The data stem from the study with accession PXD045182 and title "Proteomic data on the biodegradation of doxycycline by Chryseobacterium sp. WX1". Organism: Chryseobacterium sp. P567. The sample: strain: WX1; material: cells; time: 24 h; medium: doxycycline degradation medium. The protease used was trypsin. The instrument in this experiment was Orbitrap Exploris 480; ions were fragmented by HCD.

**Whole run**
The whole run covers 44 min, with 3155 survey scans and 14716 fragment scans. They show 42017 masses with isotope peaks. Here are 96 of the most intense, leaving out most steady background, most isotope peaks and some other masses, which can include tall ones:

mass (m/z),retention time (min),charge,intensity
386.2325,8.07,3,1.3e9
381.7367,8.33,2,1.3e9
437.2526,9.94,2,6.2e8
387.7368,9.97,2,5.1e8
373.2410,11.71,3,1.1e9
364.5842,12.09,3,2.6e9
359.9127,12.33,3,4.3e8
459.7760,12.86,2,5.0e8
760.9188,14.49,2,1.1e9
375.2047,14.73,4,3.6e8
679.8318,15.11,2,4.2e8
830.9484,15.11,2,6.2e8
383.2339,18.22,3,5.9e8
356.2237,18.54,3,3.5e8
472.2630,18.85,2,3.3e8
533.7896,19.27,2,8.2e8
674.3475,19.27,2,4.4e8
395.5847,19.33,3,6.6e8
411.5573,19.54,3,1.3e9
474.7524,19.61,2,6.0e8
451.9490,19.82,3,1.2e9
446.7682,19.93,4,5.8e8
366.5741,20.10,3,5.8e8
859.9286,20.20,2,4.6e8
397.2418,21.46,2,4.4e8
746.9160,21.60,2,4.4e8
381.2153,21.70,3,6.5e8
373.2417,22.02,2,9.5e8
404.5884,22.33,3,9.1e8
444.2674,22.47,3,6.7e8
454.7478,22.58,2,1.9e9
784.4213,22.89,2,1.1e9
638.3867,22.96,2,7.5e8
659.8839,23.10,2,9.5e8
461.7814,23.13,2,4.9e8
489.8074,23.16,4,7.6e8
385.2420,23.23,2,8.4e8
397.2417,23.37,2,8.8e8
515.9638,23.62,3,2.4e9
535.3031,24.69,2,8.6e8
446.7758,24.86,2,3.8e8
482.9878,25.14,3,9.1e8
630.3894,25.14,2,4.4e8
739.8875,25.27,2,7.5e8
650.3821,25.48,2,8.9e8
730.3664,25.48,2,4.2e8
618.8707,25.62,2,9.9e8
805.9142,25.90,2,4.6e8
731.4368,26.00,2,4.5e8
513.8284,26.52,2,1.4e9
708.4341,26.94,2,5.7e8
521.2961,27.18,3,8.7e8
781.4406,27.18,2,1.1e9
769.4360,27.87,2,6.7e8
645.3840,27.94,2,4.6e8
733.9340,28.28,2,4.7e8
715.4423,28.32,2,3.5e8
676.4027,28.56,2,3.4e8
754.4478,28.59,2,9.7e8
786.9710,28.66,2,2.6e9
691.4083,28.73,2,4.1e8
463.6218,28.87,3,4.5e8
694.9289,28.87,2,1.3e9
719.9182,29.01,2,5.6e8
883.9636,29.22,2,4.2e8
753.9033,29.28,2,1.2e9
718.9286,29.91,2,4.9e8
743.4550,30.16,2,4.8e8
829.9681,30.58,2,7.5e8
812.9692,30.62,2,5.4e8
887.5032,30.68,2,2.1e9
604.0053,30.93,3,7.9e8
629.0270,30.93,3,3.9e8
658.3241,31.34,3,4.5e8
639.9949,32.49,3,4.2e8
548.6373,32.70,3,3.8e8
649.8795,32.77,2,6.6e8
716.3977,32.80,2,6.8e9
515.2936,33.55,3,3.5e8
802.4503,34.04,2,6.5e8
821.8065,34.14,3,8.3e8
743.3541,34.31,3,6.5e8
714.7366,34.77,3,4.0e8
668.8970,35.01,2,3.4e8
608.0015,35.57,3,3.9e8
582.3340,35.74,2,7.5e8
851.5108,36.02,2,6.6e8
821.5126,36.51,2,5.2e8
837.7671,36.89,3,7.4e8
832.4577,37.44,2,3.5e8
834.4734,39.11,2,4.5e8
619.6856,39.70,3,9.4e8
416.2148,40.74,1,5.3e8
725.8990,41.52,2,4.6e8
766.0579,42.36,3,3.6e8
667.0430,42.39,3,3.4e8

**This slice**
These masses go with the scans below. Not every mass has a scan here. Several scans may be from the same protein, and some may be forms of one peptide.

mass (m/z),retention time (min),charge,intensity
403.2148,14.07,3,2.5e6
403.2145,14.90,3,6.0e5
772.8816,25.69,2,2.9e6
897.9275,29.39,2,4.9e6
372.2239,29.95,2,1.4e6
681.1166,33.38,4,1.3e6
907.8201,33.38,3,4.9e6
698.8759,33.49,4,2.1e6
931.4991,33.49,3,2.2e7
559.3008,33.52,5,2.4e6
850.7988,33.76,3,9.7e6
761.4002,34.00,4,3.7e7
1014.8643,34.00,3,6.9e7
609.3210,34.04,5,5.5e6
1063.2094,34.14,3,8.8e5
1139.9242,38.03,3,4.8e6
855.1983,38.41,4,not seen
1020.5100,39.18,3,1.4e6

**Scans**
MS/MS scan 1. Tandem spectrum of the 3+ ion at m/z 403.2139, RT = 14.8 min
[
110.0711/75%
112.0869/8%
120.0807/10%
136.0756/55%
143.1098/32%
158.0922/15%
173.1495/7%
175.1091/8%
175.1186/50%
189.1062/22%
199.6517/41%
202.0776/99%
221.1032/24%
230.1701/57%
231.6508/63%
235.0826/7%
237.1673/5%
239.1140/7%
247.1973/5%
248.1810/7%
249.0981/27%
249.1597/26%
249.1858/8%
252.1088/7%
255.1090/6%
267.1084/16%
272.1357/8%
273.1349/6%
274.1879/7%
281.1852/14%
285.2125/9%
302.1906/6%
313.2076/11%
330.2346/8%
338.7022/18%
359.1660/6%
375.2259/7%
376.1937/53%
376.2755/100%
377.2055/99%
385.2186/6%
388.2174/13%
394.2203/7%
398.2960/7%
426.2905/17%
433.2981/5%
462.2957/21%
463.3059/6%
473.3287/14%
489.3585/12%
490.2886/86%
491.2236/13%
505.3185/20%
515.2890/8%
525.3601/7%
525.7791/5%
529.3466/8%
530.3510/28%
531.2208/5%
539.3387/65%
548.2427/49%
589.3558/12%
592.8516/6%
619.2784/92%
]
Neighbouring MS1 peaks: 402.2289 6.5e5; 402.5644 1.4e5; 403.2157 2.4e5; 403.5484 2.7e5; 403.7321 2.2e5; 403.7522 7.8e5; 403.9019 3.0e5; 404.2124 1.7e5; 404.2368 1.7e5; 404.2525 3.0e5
Peaks accounted for:
- 175.1186: y1
- 376.1937: y3
- 491.2236: y4
- 548.2427: y5
- 619.2784: y6
- 377.2055: b1
- 490.2886: b2
- 589.3558: b3
- 158.0922: y1-NH3
- 272.1357: y2-NH3
- 359.1660: y3-NH3
- 531.2208: y5-NH3
- 426.2905: b2-CH4SO
- 525.3601: b3-CH4SO
- 462.2957: a2
- 112.0869: imm(R-NH3)
- 230.1701: cleaved tag
Possible identities:
* (+229.16)-M(+15.99)IVAGDSNR (very high)

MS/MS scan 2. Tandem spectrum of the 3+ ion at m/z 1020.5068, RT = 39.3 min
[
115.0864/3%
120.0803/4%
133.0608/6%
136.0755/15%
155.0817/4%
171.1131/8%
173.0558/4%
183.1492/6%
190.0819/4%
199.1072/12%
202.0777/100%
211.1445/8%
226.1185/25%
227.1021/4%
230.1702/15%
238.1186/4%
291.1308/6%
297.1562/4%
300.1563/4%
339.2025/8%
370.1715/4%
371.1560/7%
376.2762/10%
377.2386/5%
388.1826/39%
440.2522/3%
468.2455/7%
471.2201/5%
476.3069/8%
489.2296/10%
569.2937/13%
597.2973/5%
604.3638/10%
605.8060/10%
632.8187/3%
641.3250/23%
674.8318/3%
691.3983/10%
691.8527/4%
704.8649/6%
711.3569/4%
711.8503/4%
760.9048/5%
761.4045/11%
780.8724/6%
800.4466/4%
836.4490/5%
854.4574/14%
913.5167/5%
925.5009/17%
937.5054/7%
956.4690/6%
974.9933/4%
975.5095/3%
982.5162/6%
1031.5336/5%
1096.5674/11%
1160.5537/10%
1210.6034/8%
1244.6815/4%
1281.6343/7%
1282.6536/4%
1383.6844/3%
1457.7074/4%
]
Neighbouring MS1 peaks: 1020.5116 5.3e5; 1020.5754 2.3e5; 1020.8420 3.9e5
Peaks accounted for:
- 133.0608: y1
- 190.0819: y2
- 291.1308: y3
- 388.1826: y4
- 489.2296: y5
- 956.4690: y9
- 377.2386: b1
- 476.3069: b2
- 604.3638: b3
- 691.3983: b4
- 854.4574: b5
- 925.5009: b6
- 982.5162: b7
- 1096.5674: b8
- 1210.6034: b9
- 1281.6343: b10
- 173.0558: y2-NH3
- 370.1715: y4-H2O
- 371.1560: y4-NH3
- 471.2201: y5-H2O
- 836.4490: b5-H2O
- 300.1563: TPT internal
- 339.2025: PQI internal
- 440.2522: ITPQ internal
- 468.2455: PQIE internal
- 569.2937: PQIET internal
- 120.0803: imm(F)
- 136.0755: imm(Y)
- 230.1702: cleaved tag
Possible identities:
* (+229.16)-FVQSYAGNNATGSSYLITPQIETPTGN (very high)

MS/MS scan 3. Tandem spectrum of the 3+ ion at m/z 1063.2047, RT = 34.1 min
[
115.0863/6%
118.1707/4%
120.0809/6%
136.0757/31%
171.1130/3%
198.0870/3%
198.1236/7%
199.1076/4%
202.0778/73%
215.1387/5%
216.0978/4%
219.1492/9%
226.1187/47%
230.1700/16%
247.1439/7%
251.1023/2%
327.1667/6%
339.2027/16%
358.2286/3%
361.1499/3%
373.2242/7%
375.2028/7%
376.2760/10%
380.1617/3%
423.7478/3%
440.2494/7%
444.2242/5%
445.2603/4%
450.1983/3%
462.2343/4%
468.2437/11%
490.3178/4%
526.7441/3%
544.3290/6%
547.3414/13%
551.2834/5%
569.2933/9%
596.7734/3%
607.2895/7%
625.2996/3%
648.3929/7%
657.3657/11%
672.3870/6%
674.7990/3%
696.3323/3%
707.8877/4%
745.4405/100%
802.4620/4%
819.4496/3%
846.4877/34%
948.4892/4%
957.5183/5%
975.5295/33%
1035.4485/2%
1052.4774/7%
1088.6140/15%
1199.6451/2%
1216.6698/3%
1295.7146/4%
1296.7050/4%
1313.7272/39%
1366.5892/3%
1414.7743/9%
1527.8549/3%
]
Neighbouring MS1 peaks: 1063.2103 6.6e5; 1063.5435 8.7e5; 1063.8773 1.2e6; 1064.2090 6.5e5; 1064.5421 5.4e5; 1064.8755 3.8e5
Peaks accounted for:
- 376.2760: y1
- 490.3178: y2
- 547.3414: y3
- 648.3929: y4
- 745.4405: y5
- 373.2242: y5 2+
- 846.4877: y6
- 423.7478: y6 2+
- 975.5295: y7
- 1088.6140: y8
- 1216.6698: y9
- 1313.7272: y10
- 657.3657: y10 2+
- 1414.7743: y11
- 707.8877: y11 2+
- 1527.8549: y12
- 247.1439: b2
- 375.2028: b3
- 462.2343: b4
- 625.2996: b5
- 696.3323: b6
- 1052.4774: b10
- 957.5183: y7-H2O
- 1199.6451: y9-NH3
- 1295.7146: y10-H2O
- 1296.7050: y10-NH3
- 444.2242: b4-H2O
- 607.2895: b5-H2O
- 1035.4485: b10-NH3
- 1366.5892: b14-H2O
- 219.1492: a2
- 171.1130: TP-CO internal
- 198.0870: QS-H2O internal
- 198.1236: PQ-CO internal
- 199.1076: TP internal
- 215.1387: IT internal
- 216.0978: QS internal
- 226.1187: PQ internal
- 251.1023: SY internal
- 327.1667: TPQ internal
- 339.2027: PQI internal
- 440.2494: ITPQ internal
- 450.1983: QSYA internal
- 468.2437: PQIE internal
- 569.2933: PQIET internal
- 120.0809: imm(F)
- 136.0757: imm(Y)
- 230.1700: cleaved tag
Possible identities:
* FVQSYAGNNATGSSYLITPQIETPTGNK(+229.16) (very high)

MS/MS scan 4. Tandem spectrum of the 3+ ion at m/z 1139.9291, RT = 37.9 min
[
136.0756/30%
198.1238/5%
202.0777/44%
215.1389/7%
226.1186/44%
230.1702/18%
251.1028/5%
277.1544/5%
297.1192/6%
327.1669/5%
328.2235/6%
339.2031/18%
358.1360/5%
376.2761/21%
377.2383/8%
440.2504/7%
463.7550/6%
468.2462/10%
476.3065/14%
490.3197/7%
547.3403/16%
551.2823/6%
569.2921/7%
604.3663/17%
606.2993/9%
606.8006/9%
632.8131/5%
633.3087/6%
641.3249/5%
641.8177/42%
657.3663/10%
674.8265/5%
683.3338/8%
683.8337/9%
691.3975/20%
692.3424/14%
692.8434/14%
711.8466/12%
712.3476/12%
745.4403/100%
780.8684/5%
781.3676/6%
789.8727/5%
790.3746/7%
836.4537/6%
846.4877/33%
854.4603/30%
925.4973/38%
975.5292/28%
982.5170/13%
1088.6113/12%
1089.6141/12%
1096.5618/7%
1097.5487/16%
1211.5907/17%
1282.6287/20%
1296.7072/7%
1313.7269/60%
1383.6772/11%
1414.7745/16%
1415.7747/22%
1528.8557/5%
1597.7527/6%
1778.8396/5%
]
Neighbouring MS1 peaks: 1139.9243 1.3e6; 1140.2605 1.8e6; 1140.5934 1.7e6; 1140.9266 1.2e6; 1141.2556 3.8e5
Against scan 3, this peptide measures about 230.17 Da heavier. Shared peaks include that scan's y3, y5, y6, y7, y8, y10, y10 2+ and y11. Shifted by that mass: that scan's b10 to 1282.6287.
Peaks accounted for:
- 376.2761: y1
- 490.3197: y2
- 547.3403: y3
- 745.4403: y5
- 846.4877: y6
- 975.5292: y7
- 1088.6113: y8
- 1313.7269: y10
- 657.3663: y10 2+
- 1414.7745: y11
- 377.2383: b1
- 476.3065: b2
- 604.3663: b3
- 691.3975: b4
- 854.4603: b5
- 925.4973: b6
- 982.5170: b7
- 1097.5487: b8
- 1211.5907: b9
- 1282.6287: b10
- 1383.6772: b11
- 1296.7072: y10-NH3
- 836.4537: b5-H2O
- 198.1238: PQ-CO internal
- 215.1389: IT internal
- 226.1186: PQ internal
- 251.1028: SY internal
- 277.1544: YL internal
- 327.1669: TPQ internal
- 328.2235: LIT internal
- 339.2031: PQI internal
- 358.1360: AGN(+0.98)N internal
- 440.2504: ITPQ internal
- 468.2462: PQIE internal
- 569.2921: PQIET internal
- 136.0756: imm(Y)
- 230.1702: cleaved tag
- 1089.6141: y8 isotope
- 1415.7747: y11 isotope
Possible identities:
* (+229.16)-FVQSYAGN(+0.98)NATGSSYLITPQIETPTGNK(+229.16) (moderate)
* (+229.16)-FVQSYAGNN(+0.98)ATGSSYLITPQIETPTGNK(+229.16) (very low)

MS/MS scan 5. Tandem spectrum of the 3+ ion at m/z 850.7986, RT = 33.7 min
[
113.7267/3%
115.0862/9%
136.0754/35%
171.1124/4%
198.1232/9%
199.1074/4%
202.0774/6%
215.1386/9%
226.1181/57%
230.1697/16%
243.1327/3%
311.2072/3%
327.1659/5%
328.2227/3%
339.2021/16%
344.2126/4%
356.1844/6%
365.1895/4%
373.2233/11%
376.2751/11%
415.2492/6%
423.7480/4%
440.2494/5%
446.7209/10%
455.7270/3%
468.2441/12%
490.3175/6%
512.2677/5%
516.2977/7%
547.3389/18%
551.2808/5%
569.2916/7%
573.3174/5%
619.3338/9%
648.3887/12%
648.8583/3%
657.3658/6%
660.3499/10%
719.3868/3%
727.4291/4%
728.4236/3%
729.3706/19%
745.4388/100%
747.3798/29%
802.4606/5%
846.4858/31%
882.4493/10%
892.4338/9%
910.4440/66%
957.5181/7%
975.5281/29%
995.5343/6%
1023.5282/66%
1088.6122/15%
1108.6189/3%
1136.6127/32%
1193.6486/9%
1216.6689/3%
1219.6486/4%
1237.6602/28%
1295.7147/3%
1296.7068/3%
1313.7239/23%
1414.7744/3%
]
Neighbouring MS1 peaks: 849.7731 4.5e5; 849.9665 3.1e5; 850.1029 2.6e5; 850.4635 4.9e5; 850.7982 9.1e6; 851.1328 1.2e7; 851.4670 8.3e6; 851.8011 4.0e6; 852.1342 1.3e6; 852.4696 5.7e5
Against scan 3, this peptide measures about 637.22 Da lighter. Recurring here: that scan's y6, y6 2+, y7, y8, y9, y10, y10 2+ and y11. Shifted by that mass: that scan's b10 to 415.2492 (b2 here).
Peaks accounted for:
- 376.2751: y1
- 490.3175: y2
- 547.3389: y3
- 648.3887: y4
- 745.4388: y5
- 373.2233: y5 2+
- 846.4858: y6
- 423.7480: y6 2+
- 975.5281: y7
- 1088.6122: y8
- 1216.6689: y9
- 1313.7239: y10
- 657.3658: y10 2+
- 1414.7744: y11
- 344.2126: b1
- 415.2492: b2
- 516.2977: b3
- 573.3174: b4
- 660.3499: b5
- 747.3798: b6
- 910.4440: b7
- 1023.5282: b8
- 1136.6127: b9
- 1237.6602: b10
- 727.4291: y5-H2O
- 957.5181: y7-H2O
- 1295.7147: y10-H2O
- 1296.7068: y10-NH3
- 648.8583: y10-NH3 2+
- 729.3706: b6-H2O
- 892.4338: b7-H2O
- 1219.6486: b10-H2O
- 719.3868: a6
- 882.4493: a7
- 995.5343: a8
- 1108.6189: a9
- 171.1124: TP-CO internal
- 198.1232: PQ-CO internal
- 199.1074: TP internal
- 215.1386: IT internal
- 226.1181: PQ internal
- 243.1327: IE internal
- 327.1659: TPQ internal
- 328.2227: LIT internal
- 339.2021: PQI internal
- 440.2494: ITPQ internal
- 468.2441: PQIE internal
- 569.2916: PQIET internal
- 136.0754: imm(Y)
- 230.1697: cleaved tag
Possible identities:
* (+229.16)-NATGSSYLITPQIETPTGNK(+229.16) (very high)

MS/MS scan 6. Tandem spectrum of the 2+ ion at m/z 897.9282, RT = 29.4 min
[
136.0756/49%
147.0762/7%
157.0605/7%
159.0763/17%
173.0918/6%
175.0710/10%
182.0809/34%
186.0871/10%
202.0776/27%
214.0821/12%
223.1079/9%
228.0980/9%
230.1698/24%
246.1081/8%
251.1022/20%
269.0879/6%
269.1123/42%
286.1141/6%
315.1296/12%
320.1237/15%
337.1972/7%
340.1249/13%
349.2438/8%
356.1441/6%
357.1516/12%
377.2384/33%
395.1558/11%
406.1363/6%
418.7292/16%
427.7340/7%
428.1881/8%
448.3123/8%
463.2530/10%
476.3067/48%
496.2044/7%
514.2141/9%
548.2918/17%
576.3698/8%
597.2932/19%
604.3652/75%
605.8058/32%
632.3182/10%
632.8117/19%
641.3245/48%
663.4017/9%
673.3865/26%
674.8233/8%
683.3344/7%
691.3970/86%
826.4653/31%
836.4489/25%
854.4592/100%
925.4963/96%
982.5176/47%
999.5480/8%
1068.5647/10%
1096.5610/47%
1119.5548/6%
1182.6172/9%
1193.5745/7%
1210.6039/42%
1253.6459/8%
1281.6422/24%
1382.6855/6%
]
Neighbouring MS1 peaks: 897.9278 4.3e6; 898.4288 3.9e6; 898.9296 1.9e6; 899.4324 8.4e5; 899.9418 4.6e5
Relative to scan 2, the neutral mass is about 1264.66 Da lighter. Shared peaks include scan 2's b3, b4, b5, b6, b7, b8, b9 and b10.
Peaks accounted for:
- 182.0809: y1
- 269.1123: y2
- 356.1441: y3
- 514.2141: y5
- 377.2384: b1
- 476.3067: b2
- 604.3652: b3
- 691.3970: b4
- 854.4592: b5
- 925.4963: b6
- 982.5176: b7
- 1096.5610: b8
- 1210.6039: b9
- 1281.6422: b10
- 1382.6855: b11
- 251.1022: y2-H2O
- 395.1558: y4-H2O
- 496.2044: y5-H2O
- 673.3865: b4-H2O
- 836.4489: b5-H2O
- 1193.5745: b9-NH3
- 349.2438: a1
- 448.3123: a2
- 576.3698: a3
- 663.4017: a4
- 826.4653: a5
- 1068.5647: a8
- 1253.6459: a10
- 147.0762: SS-CO internal
- 157.0605: SS-H2O internal
- 159.0763: TG internal
- 173.0918: AT internal
- 175.0710: SS internal
- 186.0871: NA internal
- 228.0980: TGS-H2O internal
- 246.1081: TGS internal
- 286.1141: GNN internal
- 357.1516: AGNN internal
- 136.0756: imm(Y)
- 230.1698: cleaved tag
Possible identities:
* (+229.16)-FVQSYAGNNATGSSY (very high)

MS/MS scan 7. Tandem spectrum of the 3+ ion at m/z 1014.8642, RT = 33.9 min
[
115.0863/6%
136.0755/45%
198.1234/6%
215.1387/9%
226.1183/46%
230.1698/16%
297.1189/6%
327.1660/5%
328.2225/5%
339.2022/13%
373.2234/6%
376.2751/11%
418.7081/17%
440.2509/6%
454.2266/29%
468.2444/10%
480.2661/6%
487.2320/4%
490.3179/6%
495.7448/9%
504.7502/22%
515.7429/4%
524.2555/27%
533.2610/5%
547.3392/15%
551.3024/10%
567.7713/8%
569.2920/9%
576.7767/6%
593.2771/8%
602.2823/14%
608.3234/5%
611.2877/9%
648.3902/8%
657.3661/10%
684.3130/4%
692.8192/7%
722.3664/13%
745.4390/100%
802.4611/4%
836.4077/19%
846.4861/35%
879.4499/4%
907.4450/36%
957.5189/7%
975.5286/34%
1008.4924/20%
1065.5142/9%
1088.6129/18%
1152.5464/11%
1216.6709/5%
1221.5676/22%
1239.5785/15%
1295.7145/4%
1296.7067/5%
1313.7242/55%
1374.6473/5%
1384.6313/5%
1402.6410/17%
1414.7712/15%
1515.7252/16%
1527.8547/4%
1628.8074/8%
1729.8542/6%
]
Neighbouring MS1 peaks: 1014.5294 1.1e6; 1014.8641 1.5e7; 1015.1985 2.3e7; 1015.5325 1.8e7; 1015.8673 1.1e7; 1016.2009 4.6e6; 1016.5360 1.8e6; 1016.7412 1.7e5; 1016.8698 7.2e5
Compared with scan 3, this peptide measures about 145.02 Da lighter. Recurring here: scan 3's y6, y7, y8, y9, y10, y10 2+, y11 and y12. Shifted by that mass: that scan's b5 to 480.2661 (b2 here), b6 to 551.3024 (b3 here), b10 to 907.4450 (b7 here).
Peaks accounted for:
- 376.2751: y1
- 490.3179: y2
- 547.3392: y3
- 648.3902: y4
- 745.4390: y5
- 373.2234: y5 2+
- 846.4861: y6
- 975.5286: y7
- 1088.6129: y8
- 1216.6709: y9
- 1313.7242: y10
- 657.3661: y10 2+
- 1414.7712: y11
- 1527.8547: y12
- 480.2661: b2
- 551.3024: b3
- 608.3234: b4
- 722.3664: b5
- 836.4077: b6
- 907.4450: b7
- 1008.4924: b8
- 1065.5142: b9
- 1152.5464: b10
- 1239.5785: b11
- 1402.6410: b12
- 1515.7252: b13
- 1628.8074: b14
- 1729.8542: b15
- 957.5189: y7-H2O
- 1295.7145: y10-H2O
- 1296.7067: y10-NH3
- 1221.5676: b11-H2O
- 1384.6313: b12-H2O
- 879.4499: a7
- 1374.6473: a12
- 198.1234: PQ-CO internal
- 215.1387: IT internal
- 226.1183: PQ internal
- 327.1660: TPQ internal
- 328.2225: LIT internal
- 339.2022: PQI internal
- 440.2509: ITPQ internal
- 468.2444: PQIE internal
- 569.2920: PQIET internal
- 136.0755: imm(Y)
- 230.1698: cleaved tag
Possible identities:
* (+229.16)-SYAGNNATGSSYLITPQIETPTGNK(+229.16) (very high)

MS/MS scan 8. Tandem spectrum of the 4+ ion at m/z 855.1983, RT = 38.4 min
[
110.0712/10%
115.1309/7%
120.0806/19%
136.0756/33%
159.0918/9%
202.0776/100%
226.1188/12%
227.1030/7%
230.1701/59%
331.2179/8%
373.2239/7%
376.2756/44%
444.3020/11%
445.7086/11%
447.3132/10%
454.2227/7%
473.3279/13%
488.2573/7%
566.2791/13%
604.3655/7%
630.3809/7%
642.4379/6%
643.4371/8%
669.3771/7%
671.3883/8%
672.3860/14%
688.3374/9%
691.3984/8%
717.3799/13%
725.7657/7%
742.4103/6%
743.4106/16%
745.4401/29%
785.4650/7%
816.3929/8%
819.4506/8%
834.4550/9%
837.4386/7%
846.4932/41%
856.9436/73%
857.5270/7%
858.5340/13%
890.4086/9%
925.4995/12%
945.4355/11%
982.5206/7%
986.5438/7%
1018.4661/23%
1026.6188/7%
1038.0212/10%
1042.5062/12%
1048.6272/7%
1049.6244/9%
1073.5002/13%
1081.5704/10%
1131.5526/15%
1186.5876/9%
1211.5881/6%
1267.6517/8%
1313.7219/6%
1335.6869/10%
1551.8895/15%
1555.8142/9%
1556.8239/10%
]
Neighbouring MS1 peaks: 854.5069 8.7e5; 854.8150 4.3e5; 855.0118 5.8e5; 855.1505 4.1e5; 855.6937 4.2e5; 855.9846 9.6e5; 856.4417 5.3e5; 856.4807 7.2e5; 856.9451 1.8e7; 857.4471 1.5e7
Peaks accounted for:
- 376.2756: y1
- 745.4401: y5
- 373.2239: y5 2+
- 846.4932: y6
- 1313.7219: y10
- 604.3655: b3
- 691.3984: b4
- 925.4995: b6
- 982.5206: b7
- 630.3809: y4-H2O
- 837.4386: b5-NH3
- 120.0806: imm(F)
- 136.0756: imm(Y)
- 230.1701: cleaved tag
Possible identities:
* (+229.16)-FVQSYAGNNATGSSYLITPQIETPTGNK(+229.16) isolated at M+1 (low)
* (+229.16)-FVQSYAGNN(+0.98)ATGSSYLITPQIETPTGNK(+229.16) (very low)
* (+229.16)-FVQSYAGN(+0.98)NATGSSYLITPQIETPTGNK(+229.16) (very low)

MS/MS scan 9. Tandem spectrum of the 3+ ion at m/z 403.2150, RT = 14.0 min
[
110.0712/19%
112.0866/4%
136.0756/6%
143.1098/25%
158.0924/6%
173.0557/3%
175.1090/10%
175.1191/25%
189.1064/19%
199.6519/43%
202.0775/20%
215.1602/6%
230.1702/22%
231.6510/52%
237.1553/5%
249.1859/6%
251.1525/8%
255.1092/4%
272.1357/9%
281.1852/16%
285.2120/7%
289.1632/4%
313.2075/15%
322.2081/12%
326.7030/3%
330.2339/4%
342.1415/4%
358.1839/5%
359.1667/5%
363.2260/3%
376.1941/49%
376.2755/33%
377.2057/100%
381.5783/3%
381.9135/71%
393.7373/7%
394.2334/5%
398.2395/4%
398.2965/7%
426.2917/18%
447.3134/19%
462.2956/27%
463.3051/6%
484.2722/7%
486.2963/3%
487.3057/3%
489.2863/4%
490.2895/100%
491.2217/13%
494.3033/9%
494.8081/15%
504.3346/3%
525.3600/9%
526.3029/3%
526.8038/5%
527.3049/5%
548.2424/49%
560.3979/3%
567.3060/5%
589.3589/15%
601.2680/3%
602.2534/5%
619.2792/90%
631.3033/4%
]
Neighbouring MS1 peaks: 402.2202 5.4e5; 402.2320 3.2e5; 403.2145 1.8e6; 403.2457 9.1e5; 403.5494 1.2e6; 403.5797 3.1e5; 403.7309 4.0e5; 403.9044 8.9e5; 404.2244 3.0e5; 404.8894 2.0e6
The same precursor as scan 1. Recurring here: that scan's b1, b2, b3, y1, y3, y4, y5 and y6.
Peaks accounted for:
- 175.1191: y1
- 289.1632: y2
- 376.1941: y3
- 491.2217: y4
- 548.2424: y5
- 619.2792: y6
- 377.2057: b1
- 490.2895: b2
- 589.3589: b3
- 158.0924: y1-NH3
- 272.1357: y2-NH3
- 358.1839: y3-H2O
- 359.1667: y3-NH3
- 601.2680: y6-H2O
- 602.2534: y6-NH3
- 426.2917: b2-CH4SO
- 525.3600: b3-CH4SO
- 462.2956: a2
- 173.0557: GD internal
- 112.0866: imm(R-NH3)
- 230.1702: cleaved tag
Possible identities:
* (+229.16)-M(+15.99)IVAGDSNR (very high)

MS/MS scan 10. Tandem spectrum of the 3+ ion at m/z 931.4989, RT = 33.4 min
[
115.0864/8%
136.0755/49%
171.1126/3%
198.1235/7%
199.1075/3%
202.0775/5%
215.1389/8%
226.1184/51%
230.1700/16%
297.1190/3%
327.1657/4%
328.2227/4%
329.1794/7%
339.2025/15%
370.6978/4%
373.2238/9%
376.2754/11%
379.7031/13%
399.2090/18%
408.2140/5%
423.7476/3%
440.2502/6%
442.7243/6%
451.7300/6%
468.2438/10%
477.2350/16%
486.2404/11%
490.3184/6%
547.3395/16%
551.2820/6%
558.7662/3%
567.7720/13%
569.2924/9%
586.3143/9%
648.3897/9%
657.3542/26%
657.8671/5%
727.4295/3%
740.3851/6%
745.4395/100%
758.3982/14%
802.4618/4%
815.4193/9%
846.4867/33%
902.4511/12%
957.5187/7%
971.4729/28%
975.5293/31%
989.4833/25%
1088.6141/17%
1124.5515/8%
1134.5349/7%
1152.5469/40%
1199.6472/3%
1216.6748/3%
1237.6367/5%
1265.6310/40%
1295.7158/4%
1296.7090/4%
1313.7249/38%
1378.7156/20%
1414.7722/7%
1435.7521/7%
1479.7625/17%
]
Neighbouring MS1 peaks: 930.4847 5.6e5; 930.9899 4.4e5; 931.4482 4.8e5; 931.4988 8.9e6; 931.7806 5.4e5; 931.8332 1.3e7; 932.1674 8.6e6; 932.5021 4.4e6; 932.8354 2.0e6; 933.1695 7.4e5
Against scan 5, the neutral mass is about 242.10 Da heavier. Recurring here: that scan's y5 2+, y6, y6 2+, y7, y8, y9, y10 and y11. Shifted by that mass: scan 5's b1 to 586.3143 (b4 here), b2 to 657.3542 (b5 here), b3 to 758.3982 (b6 here), b4 to 815.4193 (b7 here), b5 to 902.4511 (b8 here).
Peaks accounted for:
- 376.2754: y1
- 490.3184: y2
- 547.3395: y3
- 648.3897: y4
- 745.4395: y5
- 373.2238: y5 2+
- 846.4867: y6
- 423.7476: y6 2+
- 975.5293: y7
- 1088.6141: y8
- 1216.6748: y9
- 1313.7249: y10
- 1414.7722: y11
- 586.3143: b4
- 657.3542: b5
- 758.3982: b6
- 815.4193: b7
- 902.4511: b8
- 989.4833: b9
- 1152.5469: b10
- 1265.6310: b11
- 1378.7156: b12
- 1479.7625: b13
- 727.4295: y5-H2O
- 957.5187: y7-H2O
- 1199.6472: y9-NH3
- 1295.7158: y10-H2O
- 1296.7090: y10-NH3
- 1237.6367: y22-H2O 2+
- 569.2924: b4-NH3
- 740.3851: b6-H2O
- 971.4729: b9-H2O
- 1134.5349: b10-H2O
- 1124.5515: a10
- 171.1126: TP-CO internal
- 198.1235: PQ-CO internal
- 199.1075: TP internal
- 215.1389: IT internal
- 226.1184: PQ internal
- 327.1657: TPQ internal
- 328.2227: LIT internal
- 339.2025: PQI internal
- 440.2502: ITPQ internal
- 468.2438: PQIE internal
- 136.0755: imm(Y)
- 230.1700: cleaved tag
Possible identities:
* (+229.16)-AGNNATGSSYLITPQIETPTGNK(+229.16) (very high)

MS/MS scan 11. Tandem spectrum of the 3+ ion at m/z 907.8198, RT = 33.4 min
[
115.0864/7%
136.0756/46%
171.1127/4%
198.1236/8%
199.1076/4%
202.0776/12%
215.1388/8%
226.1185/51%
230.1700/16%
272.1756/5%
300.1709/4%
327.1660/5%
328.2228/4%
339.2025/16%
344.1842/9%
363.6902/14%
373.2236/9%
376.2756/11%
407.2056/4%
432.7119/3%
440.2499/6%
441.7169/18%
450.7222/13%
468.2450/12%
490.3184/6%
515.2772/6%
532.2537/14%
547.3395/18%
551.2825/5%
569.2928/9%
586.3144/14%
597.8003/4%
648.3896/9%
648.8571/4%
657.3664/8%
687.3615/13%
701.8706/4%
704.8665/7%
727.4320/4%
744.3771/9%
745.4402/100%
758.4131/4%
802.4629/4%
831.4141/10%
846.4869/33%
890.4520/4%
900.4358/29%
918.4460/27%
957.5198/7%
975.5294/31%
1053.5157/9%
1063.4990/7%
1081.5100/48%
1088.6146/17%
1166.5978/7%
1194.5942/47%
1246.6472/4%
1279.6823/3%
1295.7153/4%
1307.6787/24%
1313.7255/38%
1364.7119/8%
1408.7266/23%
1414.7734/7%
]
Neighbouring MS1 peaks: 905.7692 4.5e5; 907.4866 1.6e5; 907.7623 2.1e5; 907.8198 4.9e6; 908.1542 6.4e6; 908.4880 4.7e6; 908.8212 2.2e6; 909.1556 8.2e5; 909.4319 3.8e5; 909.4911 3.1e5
Relative to scan 10, the neutral mass is about 71.04 Da lighter. Recurring here: scan 10's y4, y5, y5 2+, y6, y7, y8, y10 and y11. Shifted by that mass: scan 10's b4 to 515.2772 (b3 here), b5 to 586.3144 (b4 here), b6 to 687.3615 (b5 here), b7 to 744.3771 (b6 here), b8 to 831.4141 (b7 here).
Peaks accounted for:
- 376.2756: y1
- 490.3184: y2
- 547.3395: y3
- 648.3896: y4
- 745.4402: y5
- 373.2236: y5 2+
- 846.4869: y6
- 975.5294: y7
- 1088.6146: y8
- 1313.7255: y10
- 657.3664: y10 2+
- 1414.7734: y11
- 515.2772: b3
- 586.3144: b4
- 687.3615: b5
- 744.3771: b6
- 831.4141: b7
- 918.4460: b8
- 1081.5100: b9
- 1194.5942: b10
- 1307.6787: b11
- 1408.7266: b12
- 727.4320: y5-H2O
- 957.5198: y7-H2O
- 1295.7153: y10-H2O
- 648.8571: y10-NH3 2+
- 569.2928: b4-NH3
- 900.4358: b8-H2O
- 1063.4990: b9-H2O
- 890.4520: a8
- 1053.5157: a9
- 1166.5978: a10
- 1279.6823: a11
- 171.1127: TP-CO internal
- 198.1236: PQ-CO internal
- 199.1076: TP internal
- 215.1388: IT internal
- 226.1185: PQ internal
- 327.1660: TPQ internal
- 328.2228: LIT internal
- 339.2025: PQI internal
- 344.1842: IET internal
- 440.2499: ITPQ internal
- 468.2450: PQIE internal
- 136.0756: imm(Y)
- 230.1700: cleaved tag
Possible identities:
* (+229.16)-GNNATGSSYLITPQIETPTGNK(+229.16) (very high)

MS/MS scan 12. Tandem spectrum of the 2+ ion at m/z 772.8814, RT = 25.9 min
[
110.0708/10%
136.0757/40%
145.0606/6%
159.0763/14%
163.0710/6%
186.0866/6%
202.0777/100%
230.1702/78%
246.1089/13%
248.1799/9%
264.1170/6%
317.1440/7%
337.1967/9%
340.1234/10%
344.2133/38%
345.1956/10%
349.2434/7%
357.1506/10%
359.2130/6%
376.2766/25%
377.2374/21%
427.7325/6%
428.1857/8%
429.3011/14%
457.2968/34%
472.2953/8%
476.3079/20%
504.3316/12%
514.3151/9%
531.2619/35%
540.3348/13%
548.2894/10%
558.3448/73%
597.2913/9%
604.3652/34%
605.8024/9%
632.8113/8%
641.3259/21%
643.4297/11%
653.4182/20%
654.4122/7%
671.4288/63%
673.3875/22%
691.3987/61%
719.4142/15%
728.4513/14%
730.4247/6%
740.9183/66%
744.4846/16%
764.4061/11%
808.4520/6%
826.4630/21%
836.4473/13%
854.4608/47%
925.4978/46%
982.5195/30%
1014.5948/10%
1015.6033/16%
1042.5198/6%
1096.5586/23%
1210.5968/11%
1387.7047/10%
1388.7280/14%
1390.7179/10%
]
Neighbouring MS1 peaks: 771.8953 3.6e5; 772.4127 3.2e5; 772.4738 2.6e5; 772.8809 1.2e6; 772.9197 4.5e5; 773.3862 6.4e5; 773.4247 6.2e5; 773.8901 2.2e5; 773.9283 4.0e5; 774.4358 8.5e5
Against scan 6, the neutral mass is about 250.09 Da lighter. Recurring here: scan 6's b2, b3, b4, b5, b6, b7, b8 and b9. Shifted by that mass: that scan's y5 to 264.1170 (y3 here).
Peaks accounted for:
- 163.0710: y2
- 264.1170: y3
- 377.2374: b1
- 476.3079: b2
- 604.3652: b3
- 691.3987: b4
- 854.4608: b5
- 925.4978: b6
- 982.5195: b7
- 1096.5586: b8
- 1210.5968: b9
- 145.0606: y2-H2O
- 246.1089: y3-H2O
- 317.1440: y4-H2O
- 673.3875: b4-H2O
- 836.4473: b5-H2O
- 349.2434: a1
- 826.4630: a5
- 357.1506: AGNN internal
- 136.0757: imm(Y)
- 230.1702: cleaved tag
Possible identities:
* (+229.16)-FVQSYAGNNATGS (very high)

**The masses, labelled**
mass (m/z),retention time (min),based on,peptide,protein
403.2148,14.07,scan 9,(+229.16)-M(+15.99)IVAGDSNR,T9SS type A sorting domain-containing protein (A0A411DLN2)
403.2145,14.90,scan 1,(+229.16)-M(+15.99)IVAGDSNR,T9SS type A sorting domain-containing protein (A0A411DLN2)
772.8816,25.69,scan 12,(+229.16)-FVQSYAGNNATGS,T9SS type A sorting domain-containing protein (A0A411DLN2)
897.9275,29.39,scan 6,(+229.16)-FVQSYAGNNATGSSY,T9SS type A sorting domain-containing protein (A0A411DLN2)
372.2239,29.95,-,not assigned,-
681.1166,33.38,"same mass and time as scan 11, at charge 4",(+229.16)-GNNATGSSYLITPQIETPTGNK(+229.16),T9SS type A sorting domain-containing protein (A0A411DLN2)
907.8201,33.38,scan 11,(+229.16)-GNNATGSSYLITPQIETPTGNK(+229.16),T9SS type A sorting domain-containing protein (A0A411DLN2)
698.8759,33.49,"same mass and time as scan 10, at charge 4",(+229.16)-AGNNATGSSYLITPQIETPTGNK(+229.16),T9SS type A sorting domain-containing protein (A0A411DLN2)
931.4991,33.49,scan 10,(+229.16)-AGNNATGSSYLITPQIETPTGNK(+229.16),T9SS type A sorting domain-containing protein (A0A411DLN2)
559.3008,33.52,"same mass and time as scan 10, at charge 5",(+229.16)-AGNNATGSSYLITPQIETPTGNK(+229.16),T9SS type A sorting domain-containing protein (A0A411DLN2)
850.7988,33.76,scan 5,(+229.16)-NATGSSYLITPQIETPTGNK(+229.16),T9SS type A sorting domain-containing protein (A0A411DLN2)
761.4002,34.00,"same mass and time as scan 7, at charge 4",(+229.16)-SYAGNNATGSSYLITPQIETPTGNK(+229.16),T9SS type A sorting domain-containing protein (A0A411DLN2)
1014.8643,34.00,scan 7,(+229.16)-SYAGNNATGSSYLITPQIETPTGNK(+229.16),T9SS type A sorting domain-containing protein (A0A411DLN2)
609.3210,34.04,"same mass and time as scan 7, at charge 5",(+229.16)-SYAGNNATGSSYLITPQIETPTGNK(+229.16),T9SS type A sorting domain-containing protein (A0A411DLN2)
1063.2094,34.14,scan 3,FVQSYAGNNATGSSYLITPQIETPTGNK(+229.16),T9SS type A sorting domain-containing protein (A0A411DLN2)
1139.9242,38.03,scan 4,(+229.16)-FVQSYAGN(+0.98)NATGSSYLITPQIETPTGNK(+229.16) (site uncertain),T9SS type A sorting domain-containing protein (A0A411DLN2)
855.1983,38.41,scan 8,(+229.16)-FVQSYAGNNATGSSYLITPQIETPTGNK(+229.16) isolated at M+1 (modification uncertain),T9SS type A sorting domain-containing protein (A0A411DLN2)
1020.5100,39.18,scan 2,(+229.16)-FVQSYAGNNATGSSYLITPQIETPTGN,T9SS type A sorting domain-containing protein (A0A411DLN2)

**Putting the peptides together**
- Scans 1, 2, 3, 4, 5, 6, 7, 8, 9, 10, 11 and 12: 9 peptides of T9SS type A sorting domain-containing protein (EU348_08875, A0A411DLN2, Chryseobacterium indologenes). These scans cover residues 61-97 of its 268 residues.